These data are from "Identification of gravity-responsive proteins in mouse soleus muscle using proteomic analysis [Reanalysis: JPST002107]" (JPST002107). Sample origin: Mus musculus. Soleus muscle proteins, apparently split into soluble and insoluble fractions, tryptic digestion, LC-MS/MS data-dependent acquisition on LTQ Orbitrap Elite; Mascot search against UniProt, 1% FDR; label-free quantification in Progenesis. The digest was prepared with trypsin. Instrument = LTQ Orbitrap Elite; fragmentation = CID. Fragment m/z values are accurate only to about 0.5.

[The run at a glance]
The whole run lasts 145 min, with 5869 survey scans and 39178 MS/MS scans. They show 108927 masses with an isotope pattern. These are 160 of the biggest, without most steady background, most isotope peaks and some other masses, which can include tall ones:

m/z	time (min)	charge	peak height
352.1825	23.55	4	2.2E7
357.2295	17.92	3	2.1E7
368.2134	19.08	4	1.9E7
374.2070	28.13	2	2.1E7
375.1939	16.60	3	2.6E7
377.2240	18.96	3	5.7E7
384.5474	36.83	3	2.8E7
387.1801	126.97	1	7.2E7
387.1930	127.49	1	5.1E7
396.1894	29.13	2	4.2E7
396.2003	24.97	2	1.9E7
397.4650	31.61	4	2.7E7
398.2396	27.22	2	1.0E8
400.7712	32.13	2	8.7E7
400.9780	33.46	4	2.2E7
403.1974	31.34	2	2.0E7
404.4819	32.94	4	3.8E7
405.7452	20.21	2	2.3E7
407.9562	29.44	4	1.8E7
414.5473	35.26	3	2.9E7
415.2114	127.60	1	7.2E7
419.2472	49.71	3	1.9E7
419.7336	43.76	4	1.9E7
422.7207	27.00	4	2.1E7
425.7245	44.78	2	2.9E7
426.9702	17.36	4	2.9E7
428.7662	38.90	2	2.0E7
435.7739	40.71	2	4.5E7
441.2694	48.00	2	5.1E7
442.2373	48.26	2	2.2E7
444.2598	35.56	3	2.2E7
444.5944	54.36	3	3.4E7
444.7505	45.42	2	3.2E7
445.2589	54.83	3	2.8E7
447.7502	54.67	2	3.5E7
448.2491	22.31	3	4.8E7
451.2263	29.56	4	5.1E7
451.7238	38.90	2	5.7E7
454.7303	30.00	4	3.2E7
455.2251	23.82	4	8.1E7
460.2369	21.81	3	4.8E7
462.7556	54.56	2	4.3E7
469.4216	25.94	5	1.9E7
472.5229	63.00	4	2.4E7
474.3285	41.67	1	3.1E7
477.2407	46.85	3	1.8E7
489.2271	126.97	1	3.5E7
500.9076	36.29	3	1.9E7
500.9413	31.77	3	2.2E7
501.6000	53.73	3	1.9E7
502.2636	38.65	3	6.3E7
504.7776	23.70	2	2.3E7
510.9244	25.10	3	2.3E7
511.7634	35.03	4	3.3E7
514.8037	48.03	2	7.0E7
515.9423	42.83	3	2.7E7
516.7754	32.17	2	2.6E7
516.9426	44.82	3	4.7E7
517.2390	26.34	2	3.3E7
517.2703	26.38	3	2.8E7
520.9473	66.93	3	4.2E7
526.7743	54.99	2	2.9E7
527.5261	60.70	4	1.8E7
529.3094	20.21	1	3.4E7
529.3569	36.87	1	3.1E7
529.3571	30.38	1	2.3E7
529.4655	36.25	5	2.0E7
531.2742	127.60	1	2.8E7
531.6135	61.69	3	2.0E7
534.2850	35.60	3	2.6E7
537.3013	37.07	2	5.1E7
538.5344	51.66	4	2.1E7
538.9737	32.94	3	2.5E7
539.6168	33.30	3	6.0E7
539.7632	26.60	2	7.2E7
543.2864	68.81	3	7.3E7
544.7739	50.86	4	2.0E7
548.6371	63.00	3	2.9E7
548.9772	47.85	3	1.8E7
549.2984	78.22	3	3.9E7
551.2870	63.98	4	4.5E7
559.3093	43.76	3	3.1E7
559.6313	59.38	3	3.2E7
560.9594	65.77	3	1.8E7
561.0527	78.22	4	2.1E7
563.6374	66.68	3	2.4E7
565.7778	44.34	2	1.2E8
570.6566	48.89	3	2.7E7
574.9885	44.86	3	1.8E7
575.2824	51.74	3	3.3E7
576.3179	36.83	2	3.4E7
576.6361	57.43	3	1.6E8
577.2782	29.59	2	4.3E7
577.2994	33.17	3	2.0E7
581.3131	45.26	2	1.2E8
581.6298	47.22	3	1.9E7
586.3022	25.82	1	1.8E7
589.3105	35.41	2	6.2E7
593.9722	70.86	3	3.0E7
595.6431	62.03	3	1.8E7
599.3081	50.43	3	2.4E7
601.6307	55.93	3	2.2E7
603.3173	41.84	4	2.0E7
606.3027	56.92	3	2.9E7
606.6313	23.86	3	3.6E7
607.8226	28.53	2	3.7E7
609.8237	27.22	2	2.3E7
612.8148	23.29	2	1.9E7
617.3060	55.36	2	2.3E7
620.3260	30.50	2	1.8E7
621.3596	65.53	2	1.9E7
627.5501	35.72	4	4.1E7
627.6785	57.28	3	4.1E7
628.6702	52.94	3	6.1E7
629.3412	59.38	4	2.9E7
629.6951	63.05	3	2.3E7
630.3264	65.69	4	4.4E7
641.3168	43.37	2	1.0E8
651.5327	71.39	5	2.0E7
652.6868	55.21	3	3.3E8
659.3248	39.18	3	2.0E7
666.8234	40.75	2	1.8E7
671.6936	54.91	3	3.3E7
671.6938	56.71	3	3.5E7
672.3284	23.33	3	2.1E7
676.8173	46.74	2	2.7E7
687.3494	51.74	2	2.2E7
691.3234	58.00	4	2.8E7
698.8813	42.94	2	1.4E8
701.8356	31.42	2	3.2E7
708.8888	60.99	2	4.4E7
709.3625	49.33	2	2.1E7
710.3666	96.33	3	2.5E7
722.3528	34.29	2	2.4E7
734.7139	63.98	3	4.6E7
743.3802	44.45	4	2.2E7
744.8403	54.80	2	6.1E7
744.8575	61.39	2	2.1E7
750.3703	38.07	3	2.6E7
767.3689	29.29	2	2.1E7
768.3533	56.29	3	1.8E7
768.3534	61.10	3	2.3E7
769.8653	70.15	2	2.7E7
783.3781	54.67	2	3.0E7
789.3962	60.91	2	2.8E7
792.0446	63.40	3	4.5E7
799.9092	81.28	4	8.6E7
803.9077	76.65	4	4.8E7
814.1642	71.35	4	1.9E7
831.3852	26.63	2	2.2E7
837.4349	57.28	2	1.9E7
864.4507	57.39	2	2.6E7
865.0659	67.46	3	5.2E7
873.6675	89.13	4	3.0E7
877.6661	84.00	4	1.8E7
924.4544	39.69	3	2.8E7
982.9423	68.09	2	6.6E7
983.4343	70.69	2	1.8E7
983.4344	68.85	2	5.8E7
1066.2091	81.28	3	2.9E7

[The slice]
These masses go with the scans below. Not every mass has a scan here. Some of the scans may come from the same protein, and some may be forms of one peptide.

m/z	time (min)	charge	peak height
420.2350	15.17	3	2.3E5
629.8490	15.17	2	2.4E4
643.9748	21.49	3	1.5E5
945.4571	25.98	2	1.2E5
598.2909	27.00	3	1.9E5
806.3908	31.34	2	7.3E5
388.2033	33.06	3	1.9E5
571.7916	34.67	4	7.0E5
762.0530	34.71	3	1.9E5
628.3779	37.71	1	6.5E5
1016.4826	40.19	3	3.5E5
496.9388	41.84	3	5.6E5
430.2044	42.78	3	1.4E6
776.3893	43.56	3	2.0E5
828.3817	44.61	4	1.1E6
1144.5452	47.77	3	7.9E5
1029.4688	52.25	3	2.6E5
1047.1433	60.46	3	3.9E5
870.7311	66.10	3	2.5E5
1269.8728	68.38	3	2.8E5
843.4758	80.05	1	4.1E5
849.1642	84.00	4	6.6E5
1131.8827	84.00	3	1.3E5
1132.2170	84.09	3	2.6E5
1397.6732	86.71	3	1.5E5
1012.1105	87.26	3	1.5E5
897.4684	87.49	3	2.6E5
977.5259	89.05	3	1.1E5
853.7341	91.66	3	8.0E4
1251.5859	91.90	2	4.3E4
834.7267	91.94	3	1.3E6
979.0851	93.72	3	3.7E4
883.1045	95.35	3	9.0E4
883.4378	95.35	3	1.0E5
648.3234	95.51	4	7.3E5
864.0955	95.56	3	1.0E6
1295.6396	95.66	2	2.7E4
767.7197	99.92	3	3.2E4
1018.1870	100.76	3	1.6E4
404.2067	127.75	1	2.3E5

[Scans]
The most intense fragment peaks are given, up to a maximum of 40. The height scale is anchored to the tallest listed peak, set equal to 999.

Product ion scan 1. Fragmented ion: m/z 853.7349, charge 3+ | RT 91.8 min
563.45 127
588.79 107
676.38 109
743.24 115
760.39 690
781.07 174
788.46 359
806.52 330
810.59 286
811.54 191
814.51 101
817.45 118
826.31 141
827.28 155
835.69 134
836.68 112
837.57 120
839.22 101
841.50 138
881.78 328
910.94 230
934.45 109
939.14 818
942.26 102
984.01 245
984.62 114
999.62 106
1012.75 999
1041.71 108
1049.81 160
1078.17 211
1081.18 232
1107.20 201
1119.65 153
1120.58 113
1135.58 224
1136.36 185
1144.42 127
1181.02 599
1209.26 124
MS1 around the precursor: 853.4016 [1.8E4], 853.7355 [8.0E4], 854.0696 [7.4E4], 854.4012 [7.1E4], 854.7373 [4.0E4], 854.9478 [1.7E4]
What each peak is: y5 at 563.45; y6 +L at 676.38; y10++ at 588.79; y14++ at 760.39; y15++ +G at 788.46; y17++ +AD at 881.78; y18++ +D at 939.14; y19++ +F at 1012.75; y21++ +DM at 1135.58; y22++ +F at 1209.26; y22+++ at 806.52; b18++ at 942.26; y20++ or b21++ at 1078.17
Match: AAFDMFDADGGGDISVK(cam)ELGTVMR (very low, 20%); AAFDMFDADGGGD(cam)ISVKELGTVMR (very low, 5%); AAFDMFDADGGGDISVKE(cam)LGTVMR (very low, 5%)
The doubt is over which residue is modified.
Source protein: Troponin C, skeletal muscle (Tnnc2, P20801), if the peptide is right

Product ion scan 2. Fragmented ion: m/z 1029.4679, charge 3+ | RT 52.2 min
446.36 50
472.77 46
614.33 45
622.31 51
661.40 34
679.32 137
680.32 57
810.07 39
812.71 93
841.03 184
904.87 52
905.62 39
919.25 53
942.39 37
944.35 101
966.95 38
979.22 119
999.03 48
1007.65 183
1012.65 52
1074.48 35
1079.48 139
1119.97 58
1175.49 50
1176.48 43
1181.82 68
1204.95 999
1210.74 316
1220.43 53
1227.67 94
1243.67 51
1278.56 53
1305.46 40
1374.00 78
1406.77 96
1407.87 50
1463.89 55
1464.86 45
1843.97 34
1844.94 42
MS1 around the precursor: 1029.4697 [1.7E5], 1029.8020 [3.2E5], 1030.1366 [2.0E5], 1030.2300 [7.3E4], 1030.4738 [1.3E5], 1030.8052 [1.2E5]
What each peak is: y10 at 944.35; y10++ at 472.77; y13 +PGE at 1227.67; y13++ at 614.33; y17++ at 812.71; y18++ +G at 841.03; y19++ +Q at 904.87; y25++ at 1204.95; y29++ at 1374.00; b8 at 679.32; b12 at 1074.48; b14 +GF at 1278.56; b15 +Q at 1406.77; b16 +G at 1463.89; b21++ at 979.22; b22++ +G at 1007.65; y13-NH3 at 1210.74; b8-H2O at 661.40; b8 M+1 at 680.32; b15 M+1 at 1407.87; b16 M+1 at 1464.86
Match: GLP(ox)GPP(ox)GAP(ox)GPQGFQGPP(ox)GEPGEP(ox)GGSGPM(ox)GPR (very low, 15%); GLP(ox)GPP(ox)GAP(ox)GPQGFQGPPGEP(ox)GEP(ox)GGSGP(ox)MGPR (very low, 10%); GLP(ox)GPP(ox)GAP(ox)GPQGFQGPP(ox)GEPGEP(ox)GGSGP(ox)MGPR (very low, 5%)
The doubt is over which residue is modified.
Source protein: Collagen alpha-1(I) chain (Col1a1, P11087), if the peptide is right

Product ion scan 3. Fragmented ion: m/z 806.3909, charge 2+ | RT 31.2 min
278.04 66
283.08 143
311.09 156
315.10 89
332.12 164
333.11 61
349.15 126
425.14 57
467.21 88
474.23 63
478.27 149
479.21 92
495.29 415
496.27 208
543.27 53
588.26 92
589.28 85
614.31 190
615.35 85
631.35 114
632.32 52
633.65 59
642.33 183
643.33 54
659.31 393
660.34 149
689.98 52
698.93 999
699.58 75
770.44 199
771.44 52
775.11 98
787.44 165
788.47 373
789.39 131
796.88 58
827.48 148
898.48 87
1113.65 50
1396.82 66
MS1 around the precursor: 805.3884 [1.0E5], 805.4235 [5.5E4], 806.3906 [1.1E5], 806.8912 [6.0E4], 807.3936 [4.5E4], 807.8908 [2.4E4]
What each peak is: y8 at 770.44; y9 +G at 827.48; y10 +A at 898.48; y13 +SGA at 1113.65; y16 +PGE at 1396.82; y16++ at 698.93; y16-H2O++ at 689.98; y8 M+1 at 771.44
Match: (cam)-GTPGESGAAGPSGPIGSR (low, 40%)
Source protein: Collagen alpha-2(I) chain (Col1a2, Q01149), if the peptide is right

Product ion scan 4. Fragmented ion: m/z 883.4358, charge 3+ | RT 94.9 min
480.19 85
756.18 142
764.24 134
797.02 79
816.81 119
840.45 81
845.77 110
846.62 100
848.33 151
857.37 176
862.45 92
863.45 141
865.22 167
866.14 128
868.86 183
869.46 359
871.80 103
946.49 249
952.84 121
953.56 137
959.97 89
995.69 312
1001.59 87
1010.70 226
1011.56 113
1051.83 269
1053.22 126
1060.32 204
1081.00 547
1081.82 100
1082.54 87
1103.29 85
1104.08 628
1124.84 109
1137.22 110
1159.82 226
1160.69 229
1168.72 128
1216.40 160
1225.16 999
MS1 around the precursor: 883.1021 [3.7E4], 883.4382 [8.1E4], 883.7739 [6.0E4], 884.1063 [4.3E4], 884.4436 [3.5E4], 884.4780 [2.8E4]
What each peak is: y4 at 480.19; y15++ at 953.56; y17++ +WD at 1104.08; y18++ +L at 1160.69; y19++ +E at 1225.16; y6 or y12-H2O++ at 756.18
Match: AKELWDTLYQLETDK(cm)FEFGEK (very low, 30%)
Source protein: Troponin T, fast skeletal muscle (Tnnt3, Q9QZ47), if the peptide is right

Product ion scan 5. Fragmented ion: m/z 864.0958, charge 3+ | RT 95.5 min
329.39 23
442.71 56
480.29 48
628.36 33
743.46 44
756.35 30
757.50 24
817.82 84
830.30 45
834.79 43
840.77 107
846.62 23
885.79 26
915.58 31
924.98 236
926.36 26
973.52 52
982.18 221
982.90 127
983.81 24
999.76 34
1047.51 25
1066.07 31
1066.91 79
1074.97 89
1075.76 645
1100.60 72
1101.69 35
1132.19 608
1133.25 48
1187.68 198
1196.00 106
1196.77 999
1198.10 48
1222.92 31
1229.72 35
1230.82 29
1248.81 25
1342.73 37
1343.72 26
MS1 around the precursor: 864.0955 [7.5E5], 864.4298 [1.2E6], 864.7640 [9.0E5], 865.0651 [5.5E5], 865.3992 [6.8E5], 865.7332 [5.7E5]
What each peak is: y4 at 480.29; y6 +FE at 756.35; y9 +TDK at 1100.60; y10 +E at 1229.72; y11 +L at 1342.73; y13++ +YQ at 817.82; y16++ +DTL at 982.18; y17++ +W at 1074.97; y19++ +EL at 1196.00; y20+++ +K at 840.77; b3 +AKE at 329.39; b5 +LW at 628.36; b6 +D at 743.46; b10 at 1248.81; b20++ at 1222.92; y15-H2O++ at 915.58; y17-H2O++ at 1066.07; b16-H2O++ or b16-NH3++ at 982.90; y9 M+1 at 1101.69; y10 M+1 at 1230.82; y11 M+1 at 1343.72
Match: AKELWDTLYQLETDKFEFGEK (high, 99%)
Source protein: Troponin T, fast skeletal muscle (Tnnt3, Q9QZ47)

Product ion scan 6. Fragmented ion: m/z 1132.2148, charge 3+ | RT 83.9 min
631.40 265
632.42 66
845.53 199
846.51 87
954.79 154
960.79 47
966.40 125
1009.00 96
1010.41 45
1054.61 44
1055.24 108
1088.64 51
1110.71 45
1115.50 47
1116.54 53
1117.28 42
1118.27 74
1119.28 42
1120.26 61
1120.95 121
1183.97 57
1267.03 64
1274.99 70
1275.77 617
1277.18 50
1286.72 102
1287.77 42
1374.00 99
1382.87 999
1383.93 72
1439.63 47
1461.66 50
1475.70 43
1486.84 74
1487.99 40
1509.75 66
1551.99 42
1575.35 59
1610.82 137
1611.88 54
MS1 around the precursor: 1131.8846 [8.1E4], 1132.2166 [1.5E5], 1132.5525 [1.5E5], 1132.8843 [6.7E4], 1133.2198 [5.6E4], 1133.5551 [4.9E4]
What each peak is: y6 at 631.40; y8 +VD at 845.53; y10 +QD at 1088.64; y17++ at 954.79; y19++ +AE at 1054.61; y21++ +EE at 1183.97; b21++ at 1275.77; b23++ +VD at 1382.87; b27++ at 1575.35; b28++ +A at 1610.82; b26-H2O++ at 1509.75; y8 M+1 at 846.51
Match: LQ(deam)EEMLQREEAESTLQSFRQDVDNASLAR (very low, 20%); LQEEMLQREEAESTLQ(deam)SFRQDVDNASLAR (very low, 10%)
The doubt is over which residue is modified.
Source protein: Vimentin (Vim, P20152), if the peptide is right

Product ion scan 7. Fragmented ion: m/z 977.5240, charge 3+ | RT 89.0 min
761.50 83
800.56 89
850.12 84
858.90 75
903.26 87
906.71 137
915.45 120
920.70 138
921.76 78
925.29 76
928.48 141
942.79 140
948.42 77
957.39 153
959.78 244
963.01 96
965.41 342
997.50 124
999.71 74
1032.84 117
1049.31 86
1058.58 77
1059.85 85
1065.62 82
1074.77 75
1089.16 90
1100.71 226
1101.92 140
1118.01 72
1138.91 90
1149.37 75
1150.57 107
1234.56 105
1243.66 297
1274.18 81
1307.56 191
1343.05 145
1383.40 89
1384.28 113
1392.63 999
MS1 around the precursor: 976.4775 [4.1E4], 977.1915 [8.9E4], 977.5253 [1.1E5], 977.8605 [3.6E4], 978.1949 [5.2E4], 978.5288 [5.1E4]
What each peak is: y8 at 800.56; y9 +Q at 928.48; y10 +A at 999.71; y11 +T at 1100.71; y19++ at 965.41; y27+++ at 948.42; b16++ at 858.90; b17++ +I at 915.45; b20++ +TAQ at 1065.62; b25++ at 1307.56; b26++ +A at 1343.05; b27++ +V at 1392.63; b16-H2O++ at 850.12; b17-H2O++ at 906.71; b22-H2O++ at 1149.37; b27-H2O++ at 1383.40
Match: SLEDALNRTSSVTLQTITAQNAAVQAVK selected as M+1 (medium, 65%)
Source protein: MICOS complex subunit Mic60 (Immt, Q8CAQ8), if the peptide is right

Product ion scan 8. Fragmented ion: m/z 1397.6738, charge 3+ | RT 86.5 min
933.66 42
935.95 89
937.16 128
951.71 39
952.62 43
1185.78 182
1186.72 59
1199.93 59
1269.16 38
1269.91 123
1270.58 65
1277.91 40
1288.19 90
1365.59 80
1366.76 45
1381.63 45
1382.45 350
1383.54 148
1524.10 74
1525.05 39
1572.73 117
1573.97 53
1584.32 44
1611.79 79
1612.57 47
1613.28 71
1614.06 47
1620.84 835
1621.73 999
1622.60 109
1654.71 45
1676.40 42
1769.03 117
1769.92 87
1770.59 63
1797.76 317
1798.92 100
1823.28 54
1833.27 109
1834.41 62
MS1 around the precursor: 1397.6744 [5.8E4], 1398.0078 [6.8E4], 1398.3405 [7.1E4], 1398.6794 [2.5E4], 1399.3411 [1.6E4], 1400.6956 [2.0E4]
What each peak is: y16++ at 935.95; y20++ at 1185.78; y22++ +PA at 1269.91; y24++ +PQ at 1382.45; y28++ at 1620.84; y31++ +PAQ at 1769.03; y32++ +G at 1797.76; y33++ +A at 1833.27; y28-H2O++ at 1611.79
Match: GVSSPVAGPAQPPPWPQPAPWSQ(deam)PAFYDSSEQIASRDER (low, 60%); GVSSPVAGPAQPPPWPQPAPWSQPAFYDSSEQ(deam)IASRDER (very low, 15%)
The doubt is over which residue is modified.
Source protein: Synaptopodin-2 (Synpo2, Q91YE8), if the peptide is right

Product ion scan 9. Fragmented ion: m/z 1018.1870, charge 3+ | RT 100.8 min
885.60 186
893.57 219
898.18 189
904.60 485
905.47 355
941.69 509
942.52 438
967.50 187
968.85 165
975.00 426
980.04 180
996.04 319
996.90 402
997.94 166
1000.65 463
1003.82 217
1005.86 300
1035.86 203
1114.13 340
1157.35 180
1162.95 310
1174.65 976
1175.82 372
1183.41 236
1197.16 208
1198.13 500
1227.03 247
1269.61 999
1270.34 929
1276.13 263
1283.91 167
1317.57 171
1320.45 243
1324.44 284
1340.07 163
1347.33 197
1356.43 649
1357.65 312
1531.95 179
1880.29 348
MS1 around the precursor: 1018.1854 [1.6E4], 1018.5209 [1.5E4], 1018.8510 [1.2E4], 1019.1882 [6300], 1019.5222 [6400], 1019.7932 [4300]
What each peak is: y11 at 1174.65; y18++ at 1000.65; b14 at 1531.95; b21++ at 1162.95; b23++ +NV at 1269.61; y11 M+1 at 1175.82
Match: LVIAN(deam)ALIEDEGEYVFTPDAYNVPLSAK (low, 45%)
Source protein: Myosin-binding protein C, slow-type (Mybpc1, A0A571BEN1), if the peptide is right

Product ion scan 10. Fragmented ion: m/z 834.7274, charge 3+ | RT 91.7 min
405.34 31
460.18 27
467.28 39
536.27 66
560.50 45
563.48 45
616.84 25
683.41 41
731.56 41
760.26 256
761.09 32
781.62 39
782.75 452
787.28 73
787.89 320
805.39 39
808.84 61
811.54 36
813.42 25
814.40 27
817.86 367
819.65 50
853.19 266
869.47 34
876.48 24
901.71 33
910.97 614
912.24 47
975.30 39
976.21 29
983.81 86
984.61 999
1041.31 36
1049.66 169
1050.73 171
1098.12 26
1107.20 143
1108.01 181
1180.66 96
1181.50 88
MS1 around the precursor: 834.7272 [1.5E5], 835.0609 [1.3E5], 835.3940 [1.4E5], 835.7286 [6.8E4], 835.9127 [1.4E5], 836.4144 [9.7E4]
What each peak is: y5 at 563.48; y10++ at 560.50; y14++ at 731.56; y15++ +G at 760.26; y16++ +D at 817.86; y17++ +A at 853.19; y19++ +FD at 983.81; y21++ +DM at 1107.20; y22++ +F at 1180.66; b5 at 536.27; b6 +F at 683.41; b8 +DA at 869.47; y20++ or b21++ at 1049.66
Match: AAFDMFDADGGGDISVKELGTVMR (high, 99%)
Source protein: Troponin C, skeletal muscle (Tnnc2, P20801)

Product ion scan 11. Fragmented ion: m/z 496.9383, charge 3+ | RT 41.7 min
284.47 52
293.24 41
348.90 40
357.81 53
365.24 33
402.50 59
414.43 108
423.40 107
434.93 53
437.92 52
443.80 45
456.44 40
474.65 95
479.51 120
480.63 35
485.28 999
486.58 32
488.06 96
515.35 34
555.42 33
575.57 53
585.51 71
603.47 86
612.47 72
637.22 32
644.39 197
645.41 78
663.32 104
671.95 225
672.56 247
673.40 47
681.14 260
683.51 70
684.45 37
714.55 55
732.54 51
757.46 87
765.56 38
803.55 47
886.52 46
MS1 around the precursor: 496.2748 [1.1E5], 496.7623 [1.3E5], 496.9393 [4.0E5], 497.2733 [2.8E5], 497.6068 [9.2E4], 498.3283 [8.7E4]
What each peak is: y3 +RVK at 402.50; y12++ at 681.14; b5 at 603.47; b9++ at 488.06; b12++ +LRV at 671.95; b4-H2O at 456.44; b12-H2O++ at 663.32
Match: QSEEEVKGSLRVK (high, 99%)
Source protein: Chromodomain-helicase-DNA-binding protein 9 (Chd9, Q8BYH8)

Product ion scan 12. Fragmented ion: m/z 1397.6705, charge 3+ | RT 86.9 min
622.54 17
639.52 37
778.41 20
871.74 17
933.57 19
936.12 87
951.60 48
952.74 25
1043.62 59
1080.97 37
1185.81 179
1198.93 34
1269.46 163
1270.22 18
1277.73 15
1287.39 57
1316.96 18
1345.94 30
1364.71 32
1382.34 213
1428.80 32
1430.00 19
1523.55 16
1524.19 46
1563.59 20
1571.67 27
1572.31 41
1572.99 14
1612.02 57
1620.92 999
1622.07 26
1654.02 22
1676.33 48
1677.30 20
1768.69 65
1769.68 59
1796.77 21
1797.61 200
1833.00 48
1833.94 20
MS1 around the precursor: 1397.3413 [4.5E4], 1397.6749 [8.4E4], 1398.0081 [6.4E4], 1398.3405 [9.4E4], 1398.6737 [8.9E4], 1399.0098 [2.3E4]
What each peak is: y11++ at 639.52; y16++ at 936.12; y20++ at 1185.81; y22++ +PA at 1269.46; y24++ +PQ at 1382.34; y26++ +PW at 1524.19; y27++ +P at 1572.31; y28++ +P at 1620.92; y28+++ at 1080.97; y31++ +PAQ at 1768.69; y32++ +G at 1797.61; y32+++ at 1198.93; y33++ +A at 1833.00; y37+++ at 1345.94; b11 at 951.60; b15 at 1428.80; b17 +PQ at 1654.02; b11 M+1 at 952.74
Match: GVSSPVAGPAQPPPWPQPAPWSQ(deam)PAFYDSSEQIASRDER (medium, 65%); GVSSPVAGPAQPPPWPQPAPWSQPAFYDSSEQ(deam)IASRDER (very low, 10%)
The doubt is over which residue is modified.
Source protein: Synaptopodin-2 (Synpo2, Q91YE8), if the peptide is right

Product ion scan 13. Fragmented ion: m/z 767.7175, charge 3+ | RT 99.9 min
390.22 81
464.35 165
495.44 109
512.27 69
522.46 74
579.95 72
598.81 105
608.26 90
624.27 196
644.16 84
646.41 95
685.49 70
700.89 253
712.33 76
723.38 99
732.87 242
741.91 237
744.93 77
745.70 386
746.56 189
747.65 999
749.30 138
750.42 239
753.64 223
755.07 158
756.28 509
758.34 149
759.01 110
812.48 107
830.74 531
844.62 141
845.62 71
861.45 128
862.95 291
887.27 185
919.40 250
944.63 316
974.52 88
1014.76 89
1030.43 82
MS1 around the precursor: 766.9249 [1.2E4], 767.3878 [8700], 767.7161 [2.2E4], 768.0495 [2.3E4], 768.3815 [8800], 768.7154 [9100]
What each peak is: y4 at 522.46; y7 +DSH at 861.45; y8 +I at 974.52; y10++ +AL at 579.95; y11++ +Q at 644.16; y14++ +MEL at 830.74; y15++ +L at 887.27; y16++ +D at 944.63; y17++ +K(carb) at 1030.43; b10++ at 608.26; b4-NH3 at 512.27; b10-H2O++ at 598.81; b5-H2O or y16-H2O+++ at 624.27
Match: QNK(carb)DLMELQALIDSHFEAR (low, 60%); (carb)-QNKDLMELQALIDSHFEAR (very low, 25%)
The doubt is over which residue is modified.
Source protein: Troponin T, fast skeletal muscle (Tnnt3, Q9QZ47)

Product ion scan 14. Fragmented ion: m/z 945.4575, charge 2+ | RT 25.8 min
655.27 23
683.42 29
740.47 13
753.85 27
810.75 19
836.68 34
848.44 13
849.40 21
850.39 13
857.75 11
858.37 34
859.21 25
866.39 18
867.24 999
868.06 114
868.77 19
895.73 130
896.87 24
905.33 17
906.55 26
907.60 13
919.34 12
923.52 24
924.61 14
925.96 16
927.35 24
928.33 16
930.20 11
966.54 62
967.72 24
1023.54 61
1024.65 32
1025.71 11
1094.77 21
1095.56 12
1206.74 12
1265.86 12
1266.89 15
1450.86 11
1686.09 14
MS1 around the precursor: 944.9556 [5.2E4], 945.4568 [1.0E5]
What each peak is: none made
Match: not identified

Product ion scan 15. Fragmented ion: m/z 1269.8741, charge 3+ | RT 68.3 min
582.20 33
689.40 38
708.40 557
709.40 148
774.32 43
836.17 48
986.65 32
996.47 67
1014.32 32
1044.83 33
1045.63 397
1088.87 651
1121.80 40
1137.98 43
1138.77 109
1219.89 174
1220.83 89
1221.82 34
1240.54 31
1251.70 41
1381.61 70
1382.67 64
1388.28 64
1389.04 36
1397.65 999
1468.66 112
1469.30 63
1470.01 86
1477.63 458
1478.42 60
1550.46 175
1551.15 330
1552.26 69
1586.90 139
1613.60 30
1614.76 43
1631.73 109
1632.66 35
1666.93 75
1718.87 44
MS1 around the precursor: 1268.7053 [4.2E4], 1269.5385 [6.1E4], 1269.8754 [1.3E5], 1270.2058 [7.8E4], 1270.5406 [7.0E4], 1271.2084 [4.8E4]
What each peak is: y21++ at 1045.63; y22++ +S at 1088.87; y23++ +V at 1138.77; y24++ +Y at 1219.89; y27++ +PEE at 1397.65; y28++ +C(cam) at 1477.63; y29++ +F at 1551.15; y30++ +A at 1586.90; b8 at 1014.32; b10 +PE at 1240.54; b13 +EYV at 1631.73; b14 +S at 1718.87; b28++ at 1550.46; y28-H2O++ at 1468.66; b6-H2O at 689.40; b8-H2O at 996.47; b13-H2O at 1613.60; b13 M+1 at 1632.66
Match: EGEC(cam)C(cam)AFC(cam)PEEYVSPNSEDVGVEGPKGDPGPQ(deam)GPR (low, 40%); EGEC(cam)C(cam)AFC(cam)PEEYVSPN(deam)SEDVGVEGPKGDPGPQGPR (very low, 30%)
The doubt is over which residue is modified.
Source protein: Collagen alpha-1(I) chain (Col1a1, P11087), if the peptide is right

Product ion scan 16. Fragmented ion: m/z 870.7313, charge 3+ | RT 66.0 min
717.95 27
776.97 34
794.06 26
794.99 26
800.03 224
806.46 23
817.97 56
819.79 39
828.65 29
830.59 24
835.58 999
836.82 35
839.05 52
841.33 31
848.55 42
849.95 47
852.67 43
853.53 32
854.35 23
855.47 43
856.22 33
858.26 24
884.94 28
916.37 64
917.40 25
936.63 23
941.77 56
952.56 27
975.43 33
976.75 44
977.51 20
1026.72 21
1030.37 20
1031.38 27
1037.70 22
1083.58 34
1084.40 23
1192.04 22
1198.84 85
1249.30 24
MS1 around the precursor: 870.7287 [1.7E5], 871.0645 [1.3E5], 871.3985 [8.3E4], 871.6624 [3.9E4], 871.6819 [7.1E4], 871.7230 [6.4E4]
What each peak is: y19++ at 1198.84; y20++ +T at 1249.30; b7 at 835.58
Match: ITDDM(ox)DQVELKEFNPNEQSWR (high, 99%)
Source protein: DnaJ homolog subfamily A member 4 (Dnaja4, Q9JMC3)

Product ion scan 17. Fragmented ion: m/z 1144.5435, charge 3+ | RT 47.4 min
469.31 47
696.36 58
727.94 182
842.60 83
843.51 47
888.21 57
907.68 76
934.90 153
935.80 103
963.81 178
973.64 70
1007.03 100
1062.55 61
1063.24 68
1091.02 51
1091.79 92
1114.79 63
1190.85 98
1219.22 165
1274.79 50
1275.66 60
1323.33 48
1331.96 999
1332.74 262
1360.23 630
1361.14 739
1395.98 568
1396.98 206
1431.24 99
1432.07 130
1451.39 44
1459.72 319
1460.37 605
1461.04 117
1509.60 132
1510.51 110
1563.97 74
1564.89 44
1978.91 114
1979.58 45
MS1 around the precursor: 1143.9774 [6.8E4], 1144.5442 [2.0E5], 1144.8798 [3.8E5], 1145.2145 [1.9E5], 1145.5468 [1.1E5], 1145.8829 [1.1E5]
What each peak is: y12 at 1114.79; y20++ at 934.90; y21++ +G at 963.81; y23++ +PT at 1062.55; y24++ +G at 1091.02; y29++ at 1331.96; y29+++ at 888.21; y30++ +G at 1360.23; y31++ +A at 1395.98; y32++ +A at 1431.24; y33++ +G at 1459.72; y33+++ at 973.64; y34++ +V at 1509.60; b9-NH3 at 696.36; y24+++ or y16++ at 727.94
Match: GNDGAVGAAGP(ox)P(ox)GPTGPTGPP(ox)GFP(ox)GAVGAKGEAGP(ox)QGAR (very low, 20%); GNDGAVGAAGPP(ox)GP(ox)TGPTGPP(ox)GFP(ox)GAVGAKGEAGP(ox)QGAR (very low, 10%)
The doubt is over which residue is modified.
Source protein: Collagen alpha-1(I) chain (Col1a1, P11087), if the peptide is right

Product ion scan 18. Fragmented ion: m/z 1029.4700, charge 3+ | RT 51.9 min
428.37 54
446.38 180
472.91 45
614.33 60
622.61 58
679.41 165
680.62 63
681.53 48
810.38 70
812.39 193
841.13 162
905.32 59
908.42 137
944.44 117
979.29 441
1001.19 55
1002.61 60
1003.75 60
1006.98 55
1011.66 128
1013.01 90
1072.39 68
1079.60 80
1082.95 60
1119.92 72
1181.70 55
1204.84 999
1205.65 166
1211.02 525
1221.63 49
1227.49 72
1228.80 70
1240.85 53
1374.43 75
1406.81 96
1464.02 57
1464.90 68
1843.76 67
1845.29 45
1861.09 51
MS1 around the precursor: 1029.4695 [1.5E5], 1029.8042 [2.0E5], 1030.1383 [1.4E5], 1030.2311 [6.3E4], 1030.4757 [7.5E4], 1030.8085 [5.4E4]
What each peak is: y10 at 944.44; y10++ at 472.91; y13 +PGE at 1227.49; y13++ at 614.33; y17++ at 812.39; y18++ +G at 841.13; y19++ +Q at 905.32; y21++ +GF at 1006.98; y25++ at 1204.84; b8 at 679.41; b15 at 1406.81; b21++ at 979.29; b23++ +GE at 1072.39
Match: GLP(ox)GPP(ox)GAP(ox)GPQGFQGPP(ox)GEPGEP(ox)GGSGP(ox)MGPR (very low, 25%); GLP(ox)GP(ox)PGAP(ox)GPQGFQGPP(ox)GEPGEP(ox)GGSGPM(ox)GPR (very low, 5%)
The doubt is over which residue is modified.
Source protein: Collagen alpha-1(I) chain (Col1a1, P11087), if the peptide is right

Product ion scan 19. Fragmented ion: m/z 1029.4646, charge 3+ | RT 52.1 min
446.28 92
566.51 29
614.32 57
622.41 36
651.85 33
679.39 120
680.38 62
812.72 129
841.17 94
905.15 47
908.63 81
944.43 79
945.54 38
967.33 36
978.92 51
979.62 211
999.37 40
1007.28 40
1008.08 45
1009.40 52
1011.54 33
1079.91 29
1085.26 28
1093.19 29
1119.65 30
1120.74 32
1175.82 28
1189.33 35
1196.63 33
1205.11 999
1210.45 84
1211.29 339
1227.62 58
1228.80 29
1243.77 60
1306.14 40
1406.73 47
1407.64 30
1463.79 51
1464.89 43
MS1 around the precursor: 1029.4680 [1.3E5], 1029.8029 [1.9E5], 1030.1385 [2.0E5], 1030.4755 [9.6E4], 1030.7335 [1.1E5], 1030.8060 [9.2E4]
What each peak is: y10 at 944.43; y13++ +P(ox)GE at 622.41; y17++ at 812.72; y18++ +G at 841.17; y19++ +Q at 905.15; b8 at 679.39; b15 at 1406.73; b16 +G at 1463.79; b8 M+1 at 680.38; y10 M+1 at 945.54; b15 M+1 at 1407.64; b16 M+1 at 1464.89
Match: GLP(ox)GPP(ox)GAP(ox)GPQGFQGPPGEP(ox)GEP(ox)GGSGP(ox)MGPR (very low, 15%); GLP(ox)GP(ox)P(ox)GAPGPQGFQGPP(ox)GEP(ox)GEP(ox)GGSGPMGPR (very low, 10%); GLP(ox)GP(ox)P(ox)GAPGPQGFQGPP(ox)GEPGEP(ox)GGSGP(ox)MGPR (very low, 5%)
The doubt is over which residue is modified.
Source protein: Collagen alpha-1(I) chain (Col1a1, P11087), if the peptide is right

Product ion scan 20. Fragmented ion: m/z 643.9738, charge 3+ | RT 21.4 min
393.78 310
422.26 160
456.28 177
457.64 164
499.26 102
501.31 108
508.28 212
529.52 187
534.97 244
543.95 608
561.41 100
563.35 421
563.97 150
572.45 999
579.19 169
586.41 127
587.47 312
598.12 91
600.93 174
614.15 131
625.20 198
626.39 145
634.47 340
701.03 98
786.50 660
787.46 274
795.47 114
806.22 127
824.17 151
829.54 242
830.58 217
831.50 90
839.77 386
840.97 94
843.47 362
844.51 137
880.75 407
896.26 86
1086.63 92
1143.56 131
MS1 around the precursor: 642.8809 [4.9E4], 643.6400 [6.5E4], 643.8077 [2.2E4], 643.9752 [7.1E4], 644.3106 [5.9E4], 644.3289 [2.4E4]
What each peak is: y14++ at 824.17; b9++ at 457.64; b10++ +T at 508.28; b11 +Q at 1143.56; b11++ at 572.45; y4-H2O at 625.20; b10-H2O++ at 499.26; b11-H2O++ at 563.35; y10++ or b12++ at 600.93
Match: VPSLTMTSPTQGSWM(ox)YK (fairly high, 90%)
Source protein: Leucine-rich repeat neuronal protein 4 (Lrrn4, P59383)

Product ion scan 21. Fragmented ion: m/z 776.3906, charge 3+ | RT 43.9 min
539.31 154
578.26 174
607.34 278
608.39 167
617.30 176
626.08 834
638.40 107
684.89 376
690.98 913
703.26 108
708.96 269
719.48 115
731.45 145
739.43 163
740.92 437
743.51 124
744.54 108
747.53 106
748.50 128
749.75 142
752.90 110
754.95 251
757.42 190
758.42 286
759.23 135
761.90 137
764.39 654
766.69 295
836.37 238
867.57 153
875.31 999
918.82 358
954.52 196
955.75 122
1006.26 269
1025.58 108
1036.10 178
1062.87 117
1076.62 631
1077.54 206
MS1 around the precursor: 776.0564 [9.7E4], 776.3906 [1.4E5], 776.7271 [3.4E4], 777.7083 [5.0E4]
What each peak is: y4 at 539.31; y5 +V at 638.40; y6 +T at 739.43; y7 +Q at 867.57; y8 +S at 954.52; y9 +A at 1025.58; y11++ +PQ at 626.08; y17++ at 875.31; y18++ +S at 918.82; b17-H2O++ at 836.37
Match: (carb)-TLPHSPGSAGEPQASQTVQVHR (very low, 30%)
Source protein: Myomesin-3 (Myom3, A2ABU4), if the peptide is right

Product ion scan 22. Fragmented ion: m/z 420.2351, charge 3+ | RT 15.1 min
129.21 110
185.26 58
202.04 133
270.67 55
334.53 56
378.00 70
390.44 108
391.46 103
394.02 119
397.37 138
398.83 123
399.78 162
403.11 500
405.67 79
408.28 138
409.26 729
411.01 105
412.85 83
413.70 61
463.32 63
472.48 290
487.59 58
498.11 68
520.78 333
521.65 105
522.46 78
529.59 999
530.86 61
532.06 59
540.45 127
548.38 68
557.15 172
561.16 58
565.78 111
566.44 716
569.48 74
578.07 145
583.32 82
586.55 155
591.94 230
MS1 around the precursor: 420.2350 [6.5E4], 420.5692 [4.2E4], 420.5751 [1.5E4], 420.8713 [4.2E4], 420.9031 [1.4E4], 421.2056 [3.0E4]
What each peak is: y5 at 540.45; y5++ at 270.67; y7++ +QK at 398.83; y8++ +F at 472.48; y9++ +N at 529.59; y10++ +N at 586.55; b2 +SN at 202.04; b10++ at 557.15; b7-H2O++ at 399.78
Match: SNNFQKPKPAK (fairly high, 90%)
Source protein: Myosin-1 (Myh1, Q5SX40) (or a close relative)

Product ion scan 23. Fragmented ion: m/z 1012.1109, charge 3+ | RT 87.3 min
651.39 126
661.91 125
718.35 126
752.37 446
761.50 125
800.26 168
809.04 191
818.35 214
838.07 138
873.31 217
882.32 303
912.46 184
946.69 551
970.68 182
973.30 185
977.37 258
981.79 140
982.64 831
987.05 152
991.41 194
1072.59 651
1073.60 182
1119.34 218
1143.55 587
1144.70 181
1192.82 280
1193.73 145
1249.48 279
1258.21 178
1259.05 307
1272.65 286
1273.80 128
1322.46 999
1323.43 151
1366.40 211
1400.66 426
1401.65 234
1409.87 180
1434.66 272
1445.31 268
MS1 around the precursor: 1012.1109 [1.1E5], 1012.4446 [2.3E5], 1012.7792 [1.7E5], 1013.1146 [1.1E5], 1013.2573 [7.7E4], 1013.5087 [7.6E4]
What each peak is: y6 at 651.39; y8 +NF at 912.46; y9 +C(cam) at 1072.59; y10 +A at 1143.55; y11 +E at 1272.65; y13 +GA at 1400.66; b14 at 1434.66; b15++ +S at 761.50; b16++ +L at 818.35; b18++ +GA at 882.32; b19++ +E at 946.69; b22++ +AC(cam)N at 1119.34; b23++ +F at 1192.82; b24++ +M at 1258.21; b25++ +Q at 1322.46; b15-H2O++ at 752.37; b16-H2O++ at 809.04; y9 M+1 at 1073.60; y10 M+1 at 1144.70; y11 M+1 at 1273.80; y13 M+1 at 1401.65
Match: RGTGGDSGPEEDYLSLGAEAC(cam)NFMQSSAK (fairly high, 90%)
Source protein: Synaptopodin-2 (Synpo2, Q91YE8)

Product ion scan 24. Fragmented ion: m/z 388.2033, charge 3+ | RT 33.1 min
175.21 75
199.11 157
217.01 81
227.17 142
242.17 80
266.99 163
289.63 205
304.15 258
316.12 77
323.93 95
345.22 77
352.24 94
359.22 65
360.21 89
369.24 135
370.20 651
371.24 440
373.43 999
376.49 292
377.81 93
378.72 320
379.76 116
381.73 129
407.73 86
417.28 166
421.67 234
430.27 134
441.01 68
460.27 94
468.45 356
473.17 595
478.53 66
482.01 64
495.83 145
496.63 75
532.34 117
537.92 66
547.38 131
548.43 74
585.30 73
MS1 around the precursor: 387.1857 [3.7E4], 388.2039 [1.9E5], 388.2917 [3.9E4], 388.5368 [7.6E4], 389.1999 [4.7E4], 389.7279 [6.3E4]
What each peak is: y1 +R at 175.21; y2 +E at 304.15; y3 +L at 417.28; y4 +D at 532.34; y5++ +N at 323.93; y6++ +G at 352.24; b4 at 460.27; b6++ +GN at 316.12; b7++ +D at 373.43; b8++ +L at 430.27
Match: RVGFGNDLER (high, 99%)
Source protein: Myomesin-3 (Myom3, A2ABU4)

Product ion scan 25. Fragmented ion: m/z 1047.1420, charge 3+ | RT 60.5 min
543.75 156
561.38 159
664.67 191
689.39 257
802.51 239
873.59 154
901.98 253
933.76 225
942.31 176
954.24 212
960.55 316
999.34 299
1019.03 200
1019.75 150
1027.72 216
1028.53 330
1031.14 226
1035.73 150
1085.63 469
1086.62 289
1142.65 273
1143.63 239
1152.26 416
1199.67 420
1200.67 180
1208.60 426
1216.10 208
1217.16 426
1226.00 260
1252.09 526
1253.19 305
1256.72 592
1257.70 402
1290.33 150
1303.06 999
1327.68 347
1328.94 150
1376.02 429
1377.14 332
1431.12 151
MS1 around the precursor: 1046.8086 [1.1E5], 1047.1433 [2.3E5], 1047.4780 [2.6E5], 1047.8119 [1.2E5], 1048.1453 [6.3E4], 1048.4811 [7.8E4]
What each peak is: y5 at 561.38; y6 +Q at 689.39; y7 +L at 802.51; y8 +A at 873.59; y10 +PD at 1085.63; y11 +G at 1142.65; y12 +G at 1199.67; y13 +G at 1256.72; y14 +A at 1327.68; y14++ at 664.67; y25++ at 1252.09; y26++ +T at 1303.06; y27++ +F at 1376.02; y28+++ +Q at 960.55; b17++ at 942.31; b19++ +GG at 999.34; b24++ at 1226.00; b25++ +Q at 1290.33; b20-H2O++ at 1019.03; y10 M+1 at 1086.62; y11 M+1 at 1143.63; y12 M+1 at 1200.67; y13 M+1 at 1257.70
Match: MEQFTAQN(deam)EEEKTGGMAGGGPDALQTDGLR (very low, 30%); MEQFTAQ(deam)NEEEKTGGMAGGGPDALQTDGLR (very low, 15%); MEQFTAQNEEEKTGGMAGGGPDALQTDGLR selected as M+1 (very low, 10%)
Source protein: Synaptopodin-2 (Synpo2, Q91YE8), if the peptide is right

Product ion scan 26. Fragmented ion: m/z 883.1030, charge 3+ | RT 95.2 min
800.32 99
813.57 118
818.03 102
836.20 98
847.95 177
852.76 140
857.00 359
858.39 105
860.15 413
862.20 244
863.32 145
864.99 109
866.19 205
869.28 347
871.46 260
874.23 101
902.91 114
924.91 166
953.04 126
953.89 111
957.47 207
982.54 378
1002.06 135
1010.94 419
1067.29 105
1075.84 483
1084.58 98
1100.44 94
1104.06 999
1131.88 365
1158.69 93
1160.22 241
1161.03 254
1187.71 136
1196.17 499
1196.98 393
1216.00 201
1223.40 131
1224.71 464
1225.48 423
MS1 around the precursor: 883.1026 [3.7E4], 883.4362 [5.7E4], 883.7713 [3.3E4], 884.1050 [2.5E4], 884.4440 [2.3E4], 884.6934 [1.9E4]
What each peak is: y15++ at 953.04; y18++ +LWD at 1160.22; y19++ +E at 1224.71; b8 at 957.47; b17++ at 1084.58
Match: AKELWDTLYQLETDK(cam)FEFGEK (very low, 10%); AKELWDTLYQLE(cam)TDKFEFGEK (very low, 10%); (cam)-AKELWDTLYQLETDKFEFGEK (very low, 5%)
The doubt is over which residue is modified.
Source protein: Troponin T, fast skeletal muscle (Tnnt3, Q9QZ47), if the peptide is right

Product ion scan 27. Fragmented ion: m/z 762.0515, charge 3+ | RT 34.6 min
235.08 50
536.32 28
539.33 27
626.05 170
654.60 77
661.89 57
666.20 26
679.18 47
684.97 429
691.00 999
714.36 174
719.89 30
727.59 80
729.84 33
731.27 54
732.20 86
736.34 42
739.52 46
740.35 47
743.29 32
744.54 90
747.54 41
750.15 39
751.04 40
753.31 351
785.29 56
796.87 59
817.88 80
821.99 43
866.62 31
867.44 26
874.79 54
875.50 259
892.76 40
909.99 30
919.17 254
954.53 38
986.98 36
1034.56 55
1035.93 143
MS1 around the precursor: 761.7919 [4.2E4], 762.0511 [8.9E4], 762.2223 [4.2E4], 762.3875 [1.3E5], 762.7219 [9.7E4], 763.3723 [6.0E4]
What each peak is: y4 at 539.33; y6 +TV at 739.52; y8 +SQ at 954.53; y11++ +PQA at 626.05; y20++ at 1035.93; b5 at 536.32; b11 at 1034.56; y20-H2O+++ at 684.97
Match: TLPHSPGSAGEPQASQTVQVHR (fairly high, 90%)
Source protein: Myomesin-3 (Myom3, A2ABU4)

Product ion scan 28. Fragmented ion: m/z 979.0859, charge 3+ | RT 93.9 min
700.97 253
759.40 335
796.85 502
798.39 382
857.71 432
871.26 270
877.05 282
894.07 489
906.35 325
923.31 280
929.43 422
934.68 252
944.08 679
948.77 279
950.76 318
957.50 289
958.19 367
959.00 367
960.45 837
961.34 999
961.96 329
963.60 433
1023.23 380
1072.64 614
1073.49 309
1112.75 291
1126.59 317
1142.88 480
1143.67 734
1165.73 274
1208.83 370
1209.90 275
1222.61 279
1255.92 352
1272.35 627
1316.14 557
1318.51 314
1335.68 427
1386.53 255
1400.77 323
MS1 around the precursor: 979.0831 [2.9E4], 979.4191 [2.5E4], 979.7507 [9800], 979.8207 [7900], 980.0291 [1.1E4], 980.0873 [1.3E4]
What each peak is: y7 at 798.39; y9 +C(cam)N at 1072.64; y10 +A at 1143.67; y13 +GAE at 1400.77; y13++ at 700.97; y16++ +LSL at 857.71; b12 at 1222.61; b13 +L at 1335.68; b16++ +SLG at 796.85; b23++ at 1208.83; b25++ +QS at 1316.14; b27-H2O++ at 1386.53; y9 M+1 at 1073.49
Match: (cam)-GTGGDSGPEEDYLSLGAEAC(cam)NFMQSSAK (very low, 25%)
Source protein: Synaptopodin-2 (Synpo2, Q91YE8), if the peptide is right

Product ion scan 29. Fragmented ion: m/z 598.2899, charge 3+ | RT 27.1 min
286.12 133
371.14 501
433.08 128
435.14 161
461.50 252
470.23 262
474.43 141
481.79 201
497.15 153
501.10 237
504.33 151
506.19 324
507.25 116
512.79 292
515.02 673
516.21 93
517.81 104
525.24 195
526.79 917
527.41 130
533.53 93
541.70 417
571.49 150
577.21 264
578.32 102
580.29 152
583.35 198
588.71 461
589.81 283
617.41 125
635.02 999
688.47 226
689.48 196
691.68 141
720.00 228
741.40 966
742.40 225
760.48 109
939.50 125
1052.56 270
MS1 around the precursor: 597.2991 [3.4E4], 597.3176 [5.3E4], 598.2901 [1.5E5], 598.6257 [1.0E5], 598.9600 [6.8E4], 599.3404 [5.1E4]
What each peak is: none made
Match: unidentified

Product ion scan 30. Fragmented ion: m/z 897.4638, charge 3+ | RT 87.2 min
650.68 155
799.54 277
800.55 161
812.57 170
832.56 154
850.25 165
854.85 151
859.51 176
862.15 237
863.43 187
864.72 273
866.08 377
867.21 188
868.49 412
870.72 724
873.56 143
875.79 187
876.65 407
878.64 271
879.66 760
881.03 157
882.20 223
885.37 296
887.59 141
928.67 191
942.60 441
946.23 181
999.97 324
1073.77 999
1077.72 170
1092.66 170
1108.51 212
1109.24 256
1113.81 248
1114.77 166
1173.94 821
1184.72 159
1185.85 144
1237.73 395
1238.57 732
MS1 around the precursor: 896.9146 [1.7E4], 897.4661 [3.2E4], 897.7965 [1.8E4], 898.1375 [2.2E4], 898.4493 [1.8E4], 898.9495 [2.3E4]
What each peak is: y8 at 799.54; y9 +E at 928.67; y11 +GK at 1113.81; y12 +A at 1184.72; y18++ at 942.60; y19++ +D at 999.97; y20++ +F at 1073.77; y21++ +A at 1109.24; y22++ +E at 1173.94; y23++ +E at 1238.57; b8 at 878.64; b16++ at 882.20; y8 M+1 at 800.55; y11 M+1 at 1114.77; y12 M+1 at 1185.85
Match: SKEEAFDAIC(cam)Q(deam)LIAGKEPANIGVTK (medium, 75%); SKEEAFDAIC(cam)QLIAGKEPAN(deam)IGVTK (very low, 15%)
The doubt is over which residue is modified.
Source protein: Tubulin polymerization-promoting protein family member 3 (Tppp3, Q9CRB6)

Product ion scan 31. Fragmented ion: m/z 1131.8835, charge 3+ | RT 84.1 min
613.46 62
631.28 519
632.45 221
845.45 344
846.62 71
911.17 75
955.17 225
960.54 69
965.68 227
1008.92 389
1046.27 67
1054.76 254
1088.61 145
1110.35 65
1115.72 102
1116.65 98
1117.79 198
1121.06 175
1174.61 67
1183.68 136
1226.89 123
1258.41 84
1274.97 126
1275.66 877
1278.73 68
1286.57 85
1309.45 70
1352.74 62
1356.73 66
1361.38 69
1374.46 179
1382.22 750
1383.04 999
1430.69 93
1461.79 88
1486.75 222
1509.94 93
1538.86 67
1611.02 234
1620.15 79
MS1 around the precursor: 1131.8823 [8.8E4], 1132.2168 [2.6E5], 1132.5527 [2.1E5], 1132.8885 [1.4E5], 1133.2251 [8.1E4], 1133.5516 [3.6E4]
What each peak is: y8 at 845.45; y9 +D at 960.54; y10 +Q at 1088.61; y16++ at 911.17; y19++ +AES at 1054.76; y21++ +EE at 1183.68; y25+++ at 965.68; y26+++ +E at 1008.92; b10 at 1286.57; b12 +AE at 1486.75; b21++ at 1274.97; y13-NH3 at 1461.79; y21-H2O++ at 1174.61; b5 or y6 at 631.28; y24++ or b23++ at 1382.22; y8 M+1 at 846.62
Match: LQEEMLQREEAESTLQSFRQDVDNASLAR (fairly high, 90%)
Source protein: Vimentin (Vim, P20152)

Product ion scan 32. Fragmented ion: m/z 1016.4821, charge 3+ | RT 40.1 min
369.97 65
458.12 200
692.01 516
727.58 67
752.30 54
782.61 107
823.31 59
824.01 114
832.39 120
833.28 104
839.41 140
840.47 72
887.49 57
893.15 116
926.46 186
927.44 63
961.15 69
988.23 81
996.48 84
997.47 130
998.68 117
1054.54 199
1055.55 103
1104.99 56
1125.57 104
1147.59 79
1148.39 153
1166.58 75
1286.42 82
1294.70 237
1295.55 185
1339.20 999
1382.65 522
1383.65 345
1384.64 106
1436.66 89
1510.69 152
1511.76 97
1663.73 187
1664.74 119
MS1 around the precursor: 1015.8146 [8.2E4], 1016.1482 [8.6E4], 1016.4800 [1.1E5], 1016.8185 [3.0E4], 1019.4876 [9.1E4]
What each peak is: none made
Match: unassigned

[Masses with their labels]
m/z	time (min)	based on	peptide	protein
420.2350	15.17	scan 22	SNNFQKPKPAK	Myh1 (or a close relative)
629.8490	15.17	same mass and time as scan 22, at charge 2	SNNFQKPKPAK	Myh1 (or a close relative)
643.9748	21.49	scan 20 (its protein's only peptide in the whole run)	VPSLTMTSPTQGSWM(ox)YK	Lrrn4 (rests on one peptide)
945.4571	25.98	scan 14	unknown	-
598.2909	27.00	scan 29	unknown	-
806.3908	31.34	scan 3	(cam)-GTPGESGAAGPSGPIGSR (only a guess)	Col1a2, if the peptide is right
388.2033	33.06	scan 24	RVGFGNDLER	Myom3
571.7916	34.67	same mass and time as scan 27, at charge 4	TLPHSPGSAGEPQASQTVQVHR	Myom3
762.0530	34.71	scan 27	TLPHSPGSAGEPQASQTVQVHR	Myom3
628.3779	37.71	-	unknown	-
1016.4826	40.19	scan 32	unknown	-
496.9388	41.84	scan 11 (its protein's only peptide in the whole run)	QSEEEVKGSLRVK	Chd9 (rests on one peptide)
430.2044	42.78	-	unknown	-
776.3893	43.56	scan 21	(carb)-TLPHSPGSAGEPQASQTVQVHR (only a guess)	Myom3, if the peptide is right
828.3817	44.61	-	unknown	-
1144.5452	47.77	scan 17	GNDGAVGAAGP(ox)P(ox)GPTGPTGPP(ox)GFP(ox)GAVGAKGEAGP(ox)QGAR (only a guess)	Col1a1, if the peptide is right
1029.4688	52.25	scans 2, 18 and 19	GLP(ox)GPP(ox)GAP(ox)GPQGFQGPP(ox)GEPGEP(ox)GGSGP(ox)MGPR (only a guess)	Col1a1, if the peptide is right
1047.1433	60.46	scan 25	MEQFTAQN(deam)EEEKTGGMAGGGPDALQTDGLR (only a guess)	Synpo2, if the peptide is right
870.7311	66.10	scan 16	ITDDM(ox)DQVELKEFNPNEQSWR	Dnaja4
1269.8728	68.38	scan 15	EGEC(cam)C(cam)AFC(cam)PEEYVSPNSEDVGVEGPKGDPGPQ(deam)GPR (only a guess)	Col1a1, if the peptide is right
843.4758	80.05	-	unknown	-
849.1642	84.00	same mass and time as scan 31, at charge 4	LQEEMLQREEAESTLQSFRQDVDNASLAR	Vim
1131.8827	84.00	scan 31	LQEEMLQREEAESTLQSFRQDVDNASLAR	Vim
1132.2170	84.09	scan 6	LQ(deam)EEMLQREEAESTLQSFRQDVDNASLAR (only a guess)	Vim, if the peptide is right
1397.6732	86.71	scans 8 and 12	GVSSPVAGPAQPPPWPQPAPWSQ(deam)PAFYDSSEQIASRDER (uncertain)	Synpo2, if the peptide is right
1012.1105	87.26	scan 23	RGTGGDSGPEEDYLSLGAEAC(cam)NFMQSSAK	Synpo2
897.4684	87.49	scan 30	SKEEAFDAIC(cam)Q(deam)LIAGKEPANIGVTK (site uncertain)	Tppp3
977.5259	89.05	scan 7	SLEDALNRTSSVTLQTITAQNAAVQAVK selected as M+1 (uncertain)	Immt, if the peptide is right
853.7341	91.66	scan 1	AAFDMFDADGGGDISVK(cam)ELGTVMR (only a guess)	Tnnc2, if the peptide is right
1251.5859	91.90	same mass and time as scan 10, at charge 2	AAFDMFDADGGGDISVKELGTVMR	Tnnc2
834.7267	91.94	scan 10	AAFDMFDADGGGDISVKELGTVMR	Tnnc2
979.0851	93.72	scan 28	(cam)-GTGGDSGPEEDYLSLGAEAC(cam)NFMQSSAK (only a guess)	Synpo2, if the peptide is right
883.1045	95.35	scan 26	AKELWDTLYQLETDK(cam)FEFGEK (only a guess)	Tnnt3, if the peptide is right
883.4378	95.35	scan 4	AKELWDTLYQLETDK(cm)FEFGEK (only a guess)	Tnnt3, if the peptide is right
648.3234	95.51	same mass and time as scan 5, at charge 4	AKELWDTLYQLETDKFEFGEK	Tnnt3
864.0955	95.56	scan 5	AKELWDTLYQLETDKFEFGEK	Tnnt3
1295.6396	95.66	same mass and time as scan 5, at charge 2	AKELWDTLYQLETDKFEFGEK	Tnnt3
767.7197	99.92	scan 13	QNK(carb)DLMELQALIDSHFEAR (site uncertain)	Tnnt3
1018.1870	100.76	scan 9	LVIAN(deam)ALIEDEGEYVFTPDAYNVPLSAK (only a guess)	Mybpc1, if the peptide is right
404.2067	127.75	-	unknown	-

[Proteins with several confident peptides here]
- Scans 5 and 13: 2 peptides of Troponin T, fast skeletal muscle (Tnnt3, Q9QZ47). These scans cover residues 78-96 and 214-234 of its 272 residues. Scans 4 and 26 may belong here too.
- Scans 24 and 27: 2 peptides of Myomesin-3 (Myom3, A2ABU4). These scans cover residues 2-23 and 101-110 of its 1439 residues. Scan 21 may belong here too.